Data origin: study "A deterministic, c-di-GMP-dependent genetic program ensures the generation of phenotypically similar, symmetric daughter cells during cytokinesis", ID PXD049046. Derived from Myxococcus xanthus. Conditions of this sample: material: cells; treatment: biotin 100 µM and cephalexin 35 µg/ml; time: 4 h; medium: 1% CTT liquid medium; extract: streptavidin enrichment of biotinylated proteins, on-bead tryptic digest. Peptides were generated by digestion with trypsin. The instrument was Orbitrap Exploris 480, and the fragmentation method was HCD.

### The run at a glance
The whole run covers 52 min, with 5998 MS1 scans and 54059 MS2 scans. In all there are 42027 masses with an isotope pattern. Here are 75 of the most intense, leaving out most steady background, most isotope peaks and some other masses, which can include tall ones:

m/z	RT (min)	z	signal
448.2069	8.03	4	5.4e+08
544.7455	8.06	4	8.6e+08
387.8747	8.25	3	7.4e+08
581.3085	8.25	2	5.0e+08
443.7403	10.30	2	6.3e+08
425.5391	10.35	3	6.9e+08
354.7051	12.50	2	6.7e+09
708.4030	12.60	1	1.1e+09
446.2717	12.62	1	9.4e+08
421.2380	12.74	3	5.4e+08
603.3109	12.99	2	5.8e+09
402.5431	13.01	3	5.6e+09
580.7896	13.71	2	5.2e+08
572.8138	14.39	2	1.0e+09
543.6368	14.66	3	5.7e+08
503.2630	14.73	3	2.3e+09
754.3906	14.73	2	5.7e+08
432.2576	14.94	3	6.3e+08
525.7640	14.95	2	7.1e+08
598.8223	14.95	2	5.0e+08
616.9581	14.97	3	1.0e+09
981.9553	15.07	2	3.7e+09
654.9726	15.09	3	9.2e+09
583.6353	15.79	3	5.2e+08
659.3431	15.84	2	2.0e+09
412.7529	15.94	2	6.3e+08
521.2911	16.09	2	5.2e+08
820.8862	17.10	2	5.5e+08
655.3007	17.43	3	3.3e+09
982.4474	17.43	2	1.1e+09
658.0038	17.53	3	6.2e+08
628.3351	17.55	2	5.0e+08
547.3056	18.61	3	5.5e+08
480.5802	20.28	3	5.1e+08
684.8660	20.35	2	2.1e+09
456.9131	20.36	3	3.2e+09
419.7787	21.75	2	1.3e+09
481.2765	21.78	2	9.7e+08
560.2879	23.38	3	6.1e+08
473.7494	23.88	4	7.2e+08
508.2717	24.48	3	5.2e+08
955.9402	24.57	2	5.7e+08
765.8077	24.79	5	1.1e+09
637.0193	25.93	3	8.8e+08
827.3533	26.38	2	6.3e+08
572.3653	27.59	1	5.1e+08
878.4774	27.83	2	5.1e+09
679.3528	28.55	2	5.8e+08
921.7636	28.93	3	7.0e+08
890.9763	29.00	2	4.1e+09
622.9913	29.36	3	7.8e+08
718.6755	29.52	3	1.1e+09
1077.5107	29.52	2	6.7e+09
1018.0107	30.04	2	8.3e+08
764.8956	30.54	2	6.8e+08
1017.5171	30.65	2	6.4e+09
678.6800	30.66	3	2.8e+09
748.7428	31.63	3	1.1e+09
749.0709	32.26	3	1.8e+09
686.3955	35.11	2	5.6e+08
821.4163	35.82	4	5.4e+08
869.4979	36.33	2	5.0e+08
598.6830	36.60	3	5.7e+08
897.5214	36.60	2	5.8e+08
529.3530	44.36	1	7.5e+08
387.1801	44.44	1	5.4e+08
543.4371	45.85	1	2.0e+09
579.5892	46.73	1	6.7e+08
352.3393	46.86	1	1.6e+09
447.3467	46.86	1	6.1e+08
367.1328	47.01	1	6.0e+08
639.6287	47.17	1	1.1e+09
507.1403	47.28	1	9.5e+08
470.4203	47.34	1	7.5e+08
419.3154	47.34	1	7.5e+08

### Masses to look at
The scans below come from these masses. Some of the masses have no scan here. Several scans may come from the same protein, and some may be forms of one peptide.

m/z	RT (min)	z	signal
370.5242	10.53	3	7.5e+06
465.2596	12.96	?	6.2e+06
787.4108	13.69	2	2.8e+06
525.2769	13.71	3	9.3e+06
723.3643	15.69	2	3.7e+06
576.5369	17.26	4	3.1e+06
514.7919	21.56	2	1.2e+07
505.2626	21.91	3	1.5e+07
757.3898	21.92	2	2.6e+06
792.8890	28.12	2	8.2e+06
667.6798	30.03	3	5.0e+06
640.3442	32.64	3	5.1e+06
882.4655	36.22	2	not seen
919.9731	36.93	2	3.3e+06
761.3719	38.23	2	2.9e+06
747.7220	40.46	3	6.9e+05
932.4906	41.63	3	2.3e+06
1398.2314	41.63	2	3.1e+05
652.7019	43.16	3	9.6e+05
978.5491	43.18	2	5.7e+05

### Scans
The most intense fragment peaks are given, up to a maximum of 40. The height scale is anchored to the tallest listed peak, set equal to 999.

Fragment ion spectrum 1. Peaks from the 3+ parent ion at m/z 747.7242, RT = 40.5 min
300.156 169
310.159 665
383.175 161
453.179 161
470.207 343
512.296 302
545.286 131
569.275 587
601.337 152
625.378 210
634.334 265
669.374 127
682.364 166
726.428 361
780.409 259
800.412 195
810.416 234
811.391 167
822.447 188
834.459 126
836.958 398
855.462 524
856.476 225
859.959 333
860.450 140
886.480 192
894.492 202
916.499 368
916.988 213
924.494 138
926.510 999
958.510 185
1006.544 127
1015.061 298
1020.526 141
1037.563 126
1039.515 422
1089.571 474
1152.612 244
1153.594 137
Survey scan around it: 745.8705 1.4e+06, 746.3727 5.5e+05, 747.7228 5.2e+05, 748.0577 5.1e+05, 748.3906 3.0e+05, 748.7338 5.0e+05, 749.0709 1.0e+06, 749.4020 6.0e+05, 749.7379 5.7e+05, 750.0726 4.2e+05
Fragment assignments: 512.296 -> y4+ | 625.378 -> y5+ +L | 726.428 -> y6+ +T | 855.462 -> y7+ +E | 926.510 -> y8+ +A | 1089.571 -> y9+ +Y | 545.286 -> y9++ | 780.409 -> y13++ | 836.958 -> y14++ +I | 886.480 -> y15++ +V | 470.207 -> b2+ +DK[+226.0776] | 569.275 -> b3+ +V | 682.364 -> b4+ +I | 811.391 -> b5+ +E | 924.494 -> b6+ +L | 1039.515 -> b7+ +D | 1152.612 -> b8+ +L | 453.179 -> b2-NH3+
Best hit: DK[+226.0776]VIELDLYAETLSHLR
Reliability: 0.65
Other possibilities: something unlisted, 0.35
From: Fused isobutyryl-CoA mutase (icmF, Q1DA41), if the peptide is right

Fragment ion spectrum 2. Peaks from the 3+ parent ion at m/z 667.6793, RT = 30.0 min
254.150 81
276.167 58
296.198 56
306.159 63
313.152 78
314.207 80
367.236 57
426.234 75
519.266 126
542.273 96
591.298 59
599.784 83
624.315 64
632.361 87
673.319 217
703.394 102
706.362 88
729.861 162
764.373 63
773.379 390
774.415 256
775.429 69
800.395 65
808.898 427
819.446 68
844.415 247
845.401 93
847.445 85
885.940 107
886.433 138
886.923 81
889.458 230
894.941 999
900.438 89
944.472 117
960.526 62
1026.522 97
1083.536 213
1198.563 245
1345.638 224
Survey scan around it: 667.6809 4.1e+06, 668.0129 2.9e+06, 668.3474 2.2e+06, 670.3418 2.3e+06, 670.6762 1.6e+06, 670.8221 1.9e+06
Fragment assignments: 306.159 -> y2+ +MR | 519.266 -> y4+ +NV | 632.361 -> y5+ +I | 703.394 -> y6+ +A | 889.458 -> y8+ +DA | 1026.522 -> y9+ +H | 1083.536 -> y10+ +G | 542.273 -> y10++ | 1198.563 -> y11+ +D | 599.784 -> y11++ | 1345.638 -> y12+ +F | 673.319 -> y12++ | 729.861 -> y13++ +L | 773.379 -> y14++ +S | 808.898 -> y15++ +A | 844.415 -> y16++ +A | 894.941 -> y17++ +T | 944.472 -> y18++ +V | 314.207 -> b3+ +IVT | 764.373 -> y14-H2O++ | 885.940 -> y17-H2O++ | 886.433 -> y17-NH3++ | 296.198 -> b3-H2O+ | 367.236 -> b4-H2O+
Best hit: IVTAASLFDGHDAAINVMR
Reliability: 0.99
From: Fused isobutyryl-CoA mutase (icmF, Q1DA41)

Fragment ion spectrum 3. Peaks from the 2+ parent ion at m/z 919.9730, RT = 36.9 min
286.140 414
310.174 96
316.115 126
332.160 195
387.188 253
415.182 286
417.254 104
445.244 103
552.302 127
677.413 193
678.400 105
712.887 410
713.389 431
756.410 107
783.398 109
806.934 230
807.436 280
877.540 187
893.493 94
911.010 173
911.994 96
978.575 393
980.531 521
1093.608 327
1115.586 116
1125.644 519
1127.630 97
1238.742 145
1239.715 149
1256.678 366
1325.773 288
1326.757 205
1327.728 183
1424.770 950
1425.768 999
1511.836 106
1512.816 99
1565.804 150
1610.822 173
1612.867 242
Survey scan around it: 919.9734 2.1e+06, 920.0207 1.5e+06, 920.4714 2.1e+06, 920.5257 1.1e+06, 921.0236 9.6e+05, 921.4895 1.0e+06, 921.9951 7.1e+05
Fragment assignments: 310.174 -> y2+ +YK | 552.302 -> y4+ +EL | 893.493 -> y7+ +ELV | 980.531 -> y8+ +S | 1093.608 -> y9+ +L | 1256.678 -> y10+ +Y | 1327.728 -> y11+ +A | 1424.770 -> y12+ +P | 712.887 -> y12++ | 1610.822 -> y14+ +GE | 286.140 -> b3+ +VEG | 415.182 -> b4+ +E | 387.188 -> a4+ | 316.115 -> int. EGE | 332.160 -> int. PAY | 445.244 -> int. PAYL | 713.389 -> y12++ iso1 | 1425.768 -> y12+ iso1
Best hit: VEGEPAYLSELVELYK
Reliability: 0.99
From: Fused isobutyryl-CoA mutase (icmF, Q1DA41)

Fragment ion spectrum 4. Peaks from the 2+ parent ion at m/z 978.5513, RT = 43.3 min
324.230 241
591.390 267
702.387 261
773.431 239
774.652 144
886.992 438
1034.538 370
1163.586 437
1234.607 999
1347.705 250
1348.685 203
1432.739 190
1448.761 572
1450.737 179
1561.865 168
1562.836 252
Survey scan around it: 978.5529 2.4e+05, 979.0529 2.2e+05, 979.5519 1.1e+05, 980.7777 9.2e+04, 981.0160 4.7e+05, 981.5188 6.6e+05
Fragment assignments: 702.387 -> y7+ | 773.431 -> y8+ +A | 1034.538 -> y10+ +NF | 1163.586 -> y11+ +E | 1234.607 -> y12+ +A | 1347.705 -> y13+ +I | 1448.761 -> y14+ +T | 591.390 -> b6-H2O+ | 324.230 -> int. PLI
Best hit: IAPLITIAENFASQGAALR
Reliability: 0.90
From: Fused isobutyryl-CoA mutase (icmF, Q1DA41)

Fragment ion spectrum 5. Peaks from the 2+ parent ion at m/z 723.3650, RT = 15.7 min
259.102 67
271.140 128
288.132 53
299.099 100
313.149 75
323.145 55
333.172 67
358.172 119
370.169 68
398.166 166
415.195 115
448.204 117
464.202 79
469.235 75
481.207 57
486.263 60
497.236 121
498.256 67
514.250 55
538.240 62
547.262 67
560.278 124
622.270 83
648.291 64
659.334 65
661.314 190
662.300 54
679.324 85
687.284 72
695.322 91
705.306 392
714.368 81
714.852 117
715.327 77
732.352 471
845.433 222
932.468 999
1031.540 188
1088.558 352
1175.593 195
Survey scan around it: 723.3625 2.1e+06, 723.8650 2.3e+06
Fragment assignments: 333.172 -> y3+ +DAK | 448.204 -> y4+ +D | 661.314 -> y6+ +NV | 732.352 -> y7+ +A | 845.433 -> y8+ +I | 932.468 -> y9+ +S | 1031.540 -> y10+ +V | 1088.558 -> y11+ +G | 1175.593 -> y12+ +S | 271.140 -> b3+ +VGN | 358.172 -> b4+ +S | 415.195 -> b5+ +G | 714.368 -> b8+ +VSI | 715.327 -> y7-NH3+ | 398.166 -> b5-NH3+ | 497.236 -> b6-NH3+ | 714.852 -> p-NH3++ | 259.102 -> int. GNS
Best hit: VGNSGVSIANVDDAK
Reliability: 0.99
From: Fused isobutyryl-CoA mutase (icmF, Q1DA41)

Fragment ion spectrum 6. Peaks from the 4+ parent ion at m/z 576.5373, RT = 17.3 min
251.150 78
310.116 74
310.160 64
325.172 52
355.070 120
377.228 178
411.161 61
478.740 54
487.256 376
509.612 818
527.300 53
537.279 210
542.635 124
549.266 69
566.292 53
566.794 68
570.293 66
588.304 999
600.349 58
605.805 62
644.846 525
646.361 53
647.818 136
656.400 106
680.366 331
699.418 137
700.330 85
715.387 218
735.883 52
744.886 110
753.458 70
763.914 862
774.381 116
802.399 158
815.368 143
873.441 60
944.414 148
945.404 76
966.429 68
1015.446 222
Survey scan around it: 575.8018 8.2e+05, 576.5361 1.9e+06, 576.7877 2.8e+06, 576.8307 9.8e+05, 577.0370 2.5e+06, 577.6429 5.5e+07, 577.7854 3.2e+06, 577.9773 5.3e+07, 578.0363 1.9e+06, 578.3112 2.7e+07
Fragment assignments: 646.361 -> y5+ | 487.256 -> y8++ +PTE | 325.172 -> y8+++ | 588.304 -> y10++ +TT | 644.846 -> y11++ +I | 680.366 -> y12++ +A | 744.886 -> y13++ +E | 802.399 -> y14++ +D | 251.150 -> b2+ +LH | 537.279 -> b5+ +TNA | 815.368 -> b7+ +YD | 944.414 -> b8+ +E | 1015.446 -> b9+ +A | 478.740 -> y8-NH3++ | 735.883 -> y13-H2O++
Best hit: LHTNAYDEAITTPTEESVRR
Reliability: 0.90
From: Fused isobutyryl-CoA mutase (icmF, Q1DA41)

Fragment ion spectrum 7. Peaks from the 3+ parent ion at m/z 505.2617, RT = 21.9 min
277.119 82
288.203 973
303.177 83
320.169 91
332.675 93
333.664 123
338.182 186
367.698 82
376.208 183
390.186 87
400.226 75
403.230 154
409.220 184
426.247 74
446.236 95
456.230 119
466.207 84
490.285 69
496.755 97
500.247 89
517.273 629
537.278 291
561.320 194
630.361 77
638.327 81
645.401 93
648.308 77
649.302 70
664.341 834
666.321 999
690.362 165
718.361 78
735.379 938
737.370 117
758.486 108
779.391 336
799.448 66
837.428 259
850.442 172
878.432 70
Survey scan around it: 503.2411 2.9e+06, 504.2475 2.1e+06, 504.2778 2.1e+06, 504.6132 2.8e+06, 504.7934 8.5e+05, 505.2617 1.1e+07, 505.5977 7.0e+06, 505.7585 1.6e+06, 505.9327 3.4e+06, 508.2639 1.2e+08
Fragment assignments: 288.203 -> y2+ +IR | 403.230 -> y3+ +D | 517.273 -> y4+ +N | 664.341 -> y5+ +F | 332.675 -> y5++ | 735.379 -> y6+ +A | 338.182 -> b3+ +SLH | 409.220 -> b4+ +A | 537.278 -> b5+ +Q | 666.321 -> b6+ +E | 333.664 -> b6++ | 850.442 -> b8+ +IA | 500.247 -> y4-NH3+ | 320.169 -> b3-H2O+ | 648.308 -> b6-H2O+ | 638.327 -> a6+ | 466.207 -> int. HAQE
Best hit: SLHAQEIAFNDIR
Reliability: 0.99
From: Fused isobutyryl-CoA mutase (icmF, Q1DA41)

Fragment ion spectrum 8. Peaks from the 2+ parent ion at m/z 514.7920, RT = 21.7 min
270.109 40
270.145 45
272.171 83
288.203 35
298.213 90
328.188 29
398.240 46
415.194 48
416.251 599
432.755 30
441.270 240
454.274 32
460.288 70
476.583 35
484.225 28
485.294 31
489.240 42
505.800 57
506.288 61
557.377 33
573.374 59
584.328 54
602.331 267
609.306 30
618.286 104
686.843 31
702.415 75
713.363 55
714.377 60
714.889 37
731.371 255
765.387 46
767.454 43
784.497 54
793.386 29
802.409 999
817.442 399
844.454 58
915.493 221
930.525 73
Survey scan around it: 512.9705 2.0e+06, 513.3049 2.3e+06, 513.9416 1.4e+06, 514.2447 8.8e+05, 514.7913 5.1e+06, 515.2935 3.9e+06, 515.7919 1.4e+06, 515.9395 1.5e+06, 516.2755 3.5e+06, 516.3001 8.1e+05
Fragment assignments: 416.251 -> y4+ | 602.331 -> y5+ +W | 731.371 -> y6+ +E | 802.409 -> y7+ +A | 915.493 -> y8+ +L | 298.213 -> b3+ +LLA | 398.240 -> y4-H2O+ | 713.363 -> y6-H2O+ | 270.145 -> int. PAT
Best hit: LLAEWPATK
Reliability: 0.99
From: Fused isobutyryl-CoA mutase (icmF, Q1DA41)
Likely also present: VLDELTLAR (2+), giving 328.188 -> b3+ | 460.288 -> y4+ | 573.374 -> y5+ | 702.415 -> y6+ | 817.442 -> y7+ | 930.525 -> y8+

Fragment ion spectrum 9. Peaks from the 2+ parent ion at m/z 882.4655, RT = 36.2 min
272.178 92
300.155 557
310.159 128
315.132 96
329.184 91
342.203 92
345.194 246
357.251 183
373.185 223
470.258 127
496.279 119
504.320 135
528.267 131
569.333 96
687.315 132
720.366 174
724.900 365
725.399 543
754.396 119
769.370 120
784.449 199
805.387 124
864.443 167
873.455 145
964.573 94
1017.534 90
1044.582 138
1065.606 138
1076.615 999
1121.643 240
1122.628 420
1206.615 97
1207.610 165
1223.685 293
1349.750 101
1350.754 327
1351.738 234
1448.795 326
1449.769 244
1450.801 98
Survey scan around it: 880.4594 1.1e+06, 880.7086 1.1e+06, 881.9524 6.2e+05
Fragment assignments: 357.251 -> y3+ +PLK | 504.320 -> y4+ +F | 1076.615 -> y10+ | 1223.685 -> y11+ +F | 1351.738 -> y13+ +GA | 1448.795 -> y14+ +P | 724.900 -> y14++ | 315.132 -> b3+ +ENA | 687.315 -> b7+ | 873.455 -> p-NH3++ | 329.184 -> int. TAGV | 373.185 -> int. PGAF | 725.399 -> y14++ iso1
Best hit: ENAPGAFPFTAGVFPLK selected as M+1
Reliability: 0.90
From: Fused isobutyryl-CoA mutase (icmF, Q1DA41)

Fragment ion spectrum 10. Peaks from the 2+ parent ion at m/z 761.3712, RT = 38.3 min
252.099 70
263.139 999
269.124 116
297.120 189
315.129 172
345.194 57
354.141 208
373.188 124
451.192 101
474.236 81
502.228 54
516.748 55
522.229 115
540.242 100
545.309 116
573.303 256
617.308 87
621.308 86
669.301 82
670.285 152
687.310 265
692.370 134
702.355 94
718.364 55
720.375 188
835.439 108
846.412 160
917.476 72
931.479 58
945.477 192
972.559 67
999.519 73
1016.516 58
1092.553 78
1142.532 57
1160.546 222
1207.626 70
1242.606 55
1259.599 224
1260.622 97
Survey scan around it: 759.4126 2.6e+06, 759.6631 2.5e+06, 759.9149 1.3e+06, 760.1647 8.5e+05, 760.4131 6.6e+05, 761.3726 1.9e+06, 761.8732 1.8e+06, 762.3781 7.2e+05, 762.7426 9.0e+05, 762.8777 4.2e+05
Fragment assignments: 263.139 -> y2+ +FP | 835.439 -> y8+ | 1207.626 -> y12+ | 315.129 -> b3+ +ENA | 540.242 -> b6+ +PGA | 687.310 -> b7+ +F | 1160.546 -> b12+ | 1259.599 -> b13+ +V | 573.303 -> y6-H2O+ | 720.375 -> y7-H2O+ | 1092.553 -> y11-H2O+ | 1260.622 -> y13-H2O+ | 297.120 -> b3-H2O+ | 451.192 -> b5-H2O+ | 522.229 -> b6-H2O+ | 669.301 -> b7-H2O+ | 670.285 -> b7-NH3+ | 1142.532 -> b12-H2O+ | 373.188 -> int. PGAF | 474.236 -> int. PFTAG | 617.308 -> int. PGAFPF
Best hit: ENAPGAFPFTAGVFP
Reliability: 0.90
From: Fused isobutyryl-CoA mutase (icmF, Q1DA41)

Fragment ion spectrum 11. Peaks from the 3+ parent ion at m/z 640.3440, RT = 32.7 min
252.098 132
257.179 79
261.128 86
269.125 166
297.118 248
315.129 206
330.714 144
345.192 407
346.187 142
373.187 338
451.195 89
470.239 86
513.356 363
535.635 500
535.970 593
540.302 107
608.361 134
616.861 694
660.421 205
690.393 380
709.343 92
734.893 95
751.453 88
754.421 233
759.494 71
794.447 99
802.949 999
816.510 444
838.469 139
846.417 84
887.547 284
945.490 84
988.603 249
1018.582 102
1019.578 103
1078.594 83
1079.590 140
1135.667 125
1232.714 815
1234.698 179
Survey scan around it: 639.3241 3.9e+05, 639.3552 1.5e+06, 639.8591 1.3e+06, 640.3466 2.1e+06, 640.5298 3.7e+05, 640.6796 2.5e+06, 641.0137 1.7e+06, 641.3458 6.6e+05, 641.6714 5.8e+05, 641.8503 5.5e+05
Compared with scan 10, the neutral mass is about 397.28 Da heavier. The peaks in common include that scan's b3+. Shifted by that mass: scan 10's y2+ to 660.421 (y5+ here), y8+ to 1232.714 (y11+ here).
Fragment assignments: 513.356 -> y4+ | 257.179 -> y4++ | 660.421 -> y5+ +F | 330.714 -> y5++ | 759.494 -> y6+ +V | 816.510 -> y7+ +G | 887.547 -> y8+ +A | 988.603 -> y9+ +T | 1135.667 -> y10+ +F | 1232.714 -> y11+ +P | 616.861 -> y11++ | 690.393 -> y12++ +F | 754.421 -> y14++ +GA | 802.949 -> y15++ +P | 535.635 -> y15+++ | 838.469 -> y16++ +A | 315.129 -> b3+ +ENA | 794.447 -> y15-NH3++ | 297.118 -> b3-H2O+ | 451.195 -> b5-H2O+ | 373.187 -> int. PGAF | 470.239 -> int. PGAFP | 535.970 -> y15+++ iso1
Best hit: ENAPGAFPFTAGVFPLKR
Reliability: 0.99
From: Fused isobutyryl-CoA mutase (icmF, Q1DA41)

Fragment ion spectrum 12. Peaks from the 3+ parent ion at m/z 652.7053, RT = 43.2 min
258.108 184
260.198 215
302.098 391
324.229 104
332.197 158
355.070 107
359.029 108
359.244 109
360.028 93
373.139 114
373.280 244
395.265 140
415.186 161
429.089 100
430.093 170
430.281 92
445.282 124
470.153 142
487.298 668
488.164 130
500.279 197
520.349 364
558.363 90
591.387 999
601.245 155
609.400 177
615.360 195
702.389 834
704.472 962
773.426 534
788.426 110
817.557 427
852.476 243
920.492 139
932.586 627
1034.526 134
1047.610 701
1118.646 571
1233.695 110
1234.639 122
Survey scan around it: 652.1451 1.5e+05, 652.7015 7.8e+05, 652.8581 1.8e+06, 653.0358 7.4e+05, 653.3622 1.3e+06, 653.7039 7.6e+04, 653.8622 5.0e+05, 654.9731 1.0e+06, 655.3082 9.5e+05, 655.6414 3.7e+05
The same neutral mass as scan 4, at another charge and at about the same time. Recurring here: scan 4's y7+, y8+ and y10+.
Fragment assignments: 359.244 -> y3+ +ALR | 430.281 -> y4+ +A | 487.298 -> y5+ +G | 615.360 -> y6+ +Q | 702.389 -> y7+ +S | 773.426 -> y8+ +A | 920.492 -> y9+ +F | 1034.526 -> y10+ +N | 1234.639 -> y12+ +AE | 395.265 -> b4+ | 609.400 -> b6+ +IT | 591.387 -> b6-H2O+ | 704.472 -> b7-H2O+ | 324.229 -> int. PLI
Best hit: IAPLITIAENFASQGAALR
Reliability: 0.90
From: Fused isobutyryl-CoA mutase (icmF, Q1DA41)
Likely also present: ADADDLIAFLLK (2+), giving 258.108 -> b3+ | 260.198 -> y2+ | 373.280 -> y3+ | 488.164 -> b5+ | 520.349 -> y4+ | 601.245 -> b6+ | 817.557 -> y7+ | 932.586 -> y8+ | 1047.610 -> y9+ | 1118.646 -> y10+

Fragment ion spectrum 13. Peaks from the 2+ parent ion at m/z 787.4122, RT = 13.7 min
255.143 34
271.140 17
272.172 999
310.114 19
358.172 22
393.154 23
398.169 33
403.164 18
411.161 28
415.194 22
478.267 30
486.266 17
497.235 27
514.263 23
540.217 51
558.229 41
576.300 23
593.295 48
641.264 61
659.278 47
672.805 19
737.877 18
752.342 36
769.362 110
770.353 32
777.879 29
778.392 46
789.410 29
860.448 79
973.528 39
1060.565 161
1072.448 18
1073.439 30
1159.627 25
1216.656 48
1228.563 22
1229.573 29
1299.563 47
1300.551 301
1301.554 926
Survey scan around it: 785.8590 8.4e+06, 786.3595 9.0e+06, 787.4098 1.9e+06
Compared with scan 5, the neutral mass is about 128.09 Da heavier. Shared peaks include that scan's b3+, b4+ and b5+. Shifted by that mass: that scan's y4+ to 576.300 (y5+ here), y6+ to 789.410 (y7+ here), y7+ to 860.448 (y8+ here), y8+ to 973.528 (y9+ here), y9+ to 1060.565 (y10+ here).
Fragment assignments: 576.300 -> y5+ | 789.410 -> y7+ +NV | 860.448 -> y8+ +A | 973.528 -> y9+ +I | 1060.565 -> y10+ +S | 1159.627 -> y11+ +V | 1216.656 -> y12+ +G | 737.877 -> y15++ +GNS | 271.140 -> b3+ +VGN | 358.172 -> b4+ +S | 415.194 -> b5+ +G | 514.263 -> b6+ +V | 478.267 -> y9-H2O++ | 398.169 -> b5-NH3+ | 497.235 -> b6-NH3+ | 486.266 -> a6+
Best hit: VGNSGVSIANVDDAKK
Reliability: 0.99
From: Fused isobutyryl-CoA mutase (icmF, Q1DA41)

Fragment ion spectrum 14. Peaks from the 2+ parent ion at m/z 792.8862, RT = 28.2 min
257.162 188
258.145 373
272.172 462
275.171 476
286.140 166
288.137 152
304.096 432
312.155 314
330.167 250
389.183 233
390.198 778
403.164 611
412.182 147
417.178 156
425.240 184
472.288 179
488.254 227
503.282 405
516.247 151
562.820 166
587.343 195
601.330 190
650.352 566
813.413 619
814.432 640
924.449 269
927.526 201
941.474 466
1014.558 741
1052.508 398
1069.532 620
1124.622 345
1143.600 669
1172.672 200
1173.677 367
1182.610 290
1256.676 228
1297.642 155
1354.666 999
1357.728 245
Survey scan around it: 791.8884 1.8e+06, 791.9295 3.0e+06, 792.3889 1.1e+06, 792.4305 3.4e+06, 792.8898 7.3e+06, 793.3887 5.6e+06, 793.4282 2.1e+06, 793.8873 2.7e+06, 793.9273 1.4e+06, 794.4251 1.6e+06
Fragment assignments: 275.171 -> y2+ +QK | 390.198 -> y3+ +D | 503.282 -> y4+ +I | 650.352 -> y5+ +F | 813.413 -> y6+ +Y | 941.474 -> y7+ +Q | 1069.532 -> y8+ +Q | 1182.610 -> y9+ +I | 1297.642 -> y10+ +D | 1354.666 -> y11+ +G | 288.137 -> b3+ +VMG | 403.164 -> b4+ +D | 516.247 -> b5+ +I | 257.162 -> y2-H2O+ | 258.145 -> y2-NH3+ | 924.449 -> y7-NH3+ | 1052.508 -> y8-NH3+ | 488.254 -> a5+ | 286.140 -> int. GDI | 304.096 -> int. MGD | 417.178 -> int. MGDI
Best hit: VMGDIQQYFIDQK
Reliability: 0.99
From: Fused isobutyryl-CoA mutase (icmF, Q1DA41)
Likely also present: EVTLESLNVESLPR (2+), giving 272.172 -> y2+ | 330.167 -> b3+ | 472.288 -> y4+ | 601.330 -> y5+ | 927.526 -> y8+ | 1014.558 -> y9+ | 1143.600 -> y10+ | 1256.676 -> y11+ | 1357.728 -> y12+

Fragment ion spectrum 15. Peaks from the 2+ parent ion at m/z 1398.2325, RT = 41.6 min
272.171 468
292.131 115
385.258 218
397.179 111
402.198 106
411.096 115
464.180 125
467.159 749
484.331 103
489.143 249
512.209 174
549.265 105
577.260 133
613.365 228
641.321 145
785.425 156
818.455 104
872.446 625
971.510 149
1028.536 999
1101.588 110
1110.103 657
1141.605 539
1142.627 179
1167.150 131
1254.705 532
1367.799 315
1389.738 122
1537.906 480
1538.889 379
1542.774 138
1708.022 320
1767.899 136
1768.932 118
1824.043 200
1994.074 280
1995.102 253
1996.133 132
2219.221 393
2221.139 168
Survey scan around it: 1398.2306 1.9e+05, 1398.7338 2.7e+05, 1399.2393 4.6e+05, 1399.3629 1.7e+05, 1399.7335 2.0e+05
Fragment assignments: 272.171 -> y2+ +PR | 385.258 -> y3+ +L | 484.331 -> y4+ +V | 613.365 -> y5+ +E | 785.425 -> y7+ +GD | 872.446 -> y8+ +S | 971.510 -> y9+ +V | 1028.536 -> y10+ +G | 1141.605 -> y11+ +L | 1254.705 -> y12+ +L | 1367.799 -> y13+ +L | 1537.906 -> y15+ +GL | 1708.022 -> y17+ +GL | 1994.074 -> y20+ +GND | 2219.221 -> y22+ +PQ | 1110.103 -> y22++ | 292.131 -> b2+ +YQ | 464.180 -> b4+ +GD | 577.260 -> b5+ +L | 1767.899 -> b17+ | 1101.588 -> y22-NH3++ | 549.265 -> a5+ | 1389.738 -> p-NH3++ | 512.209 -> int. PQGND
Best hit: YQGDLPQGNDGLGLLLLGVSGDEVLPR
Reliability: 0.99
From: Fused isobutyryl-CoA mutase (icmF, Q1DA41)

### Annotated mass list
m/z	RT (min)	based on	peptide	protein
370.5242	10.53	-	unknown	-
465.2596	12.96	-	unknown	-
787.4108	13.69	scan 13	VGNSGVSIANVDDAKK	icmF
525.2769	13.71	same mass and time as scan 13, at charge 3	VGNSGVSIANVDDAKK	icmF
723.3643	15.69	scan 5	VGNSGVSIANVDDAK	icmF
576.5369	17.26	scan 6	LHTNAYDEAITTPTEESVRR	icmF
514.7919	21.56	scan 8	LLAEWPATK	icmF
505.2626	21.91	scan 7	SLHAQEIAFNDIR	icmF
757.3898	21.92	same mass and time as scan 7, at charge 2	SLHAQEIAFNDIR	icmF
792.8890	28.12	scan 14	VMGDIQQYFIDQK	icmF
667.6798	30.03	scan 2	IVTAASLFDGHDAAINVMR	icmF
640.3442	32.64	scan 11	ENAPGAFPFTAGVFPLKR	icmF
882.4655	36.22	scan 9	ENAPGAFPFTAGVFPLK selected as M+1	icmF
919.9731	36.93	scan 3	VEGEPAYLSELVELYK	icmF
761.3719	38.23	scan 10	ENAPGAFPFTAGVFP	icmF
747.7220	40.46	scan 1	DK[+226.0776]VIELDLYAETLSHLR (uncertain)	icmF, if the peptide is right
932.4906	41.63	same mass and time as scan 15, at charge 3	YQGDLPQGNDGLGLLLLGVSGDEVLPR	icmF
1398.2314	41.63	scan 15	YQGDLPQGNDGLGLLLLGVSGDEVLPR	icmF
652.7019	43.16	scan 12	IAPLITIAENFASQGAALR	icmF
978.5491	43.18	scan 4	IAPLITIAENFASQGAALR	icmF

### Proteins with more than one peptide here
- Scans 2, 3, 4, 5, 6, 7, 8, 9, 10, 11, 12, 13, 14 and 15: 13 peptides of Fused isobutyryl-CoA mutase (icmF, Q1DA41). These scans cover residues 21-39, 172-190, 502-517, 530-538, 590-607, 665-680, 749-775, 817-829, 932-944 and 960-979 of its 1155 residues. Scan 1 may belong here too.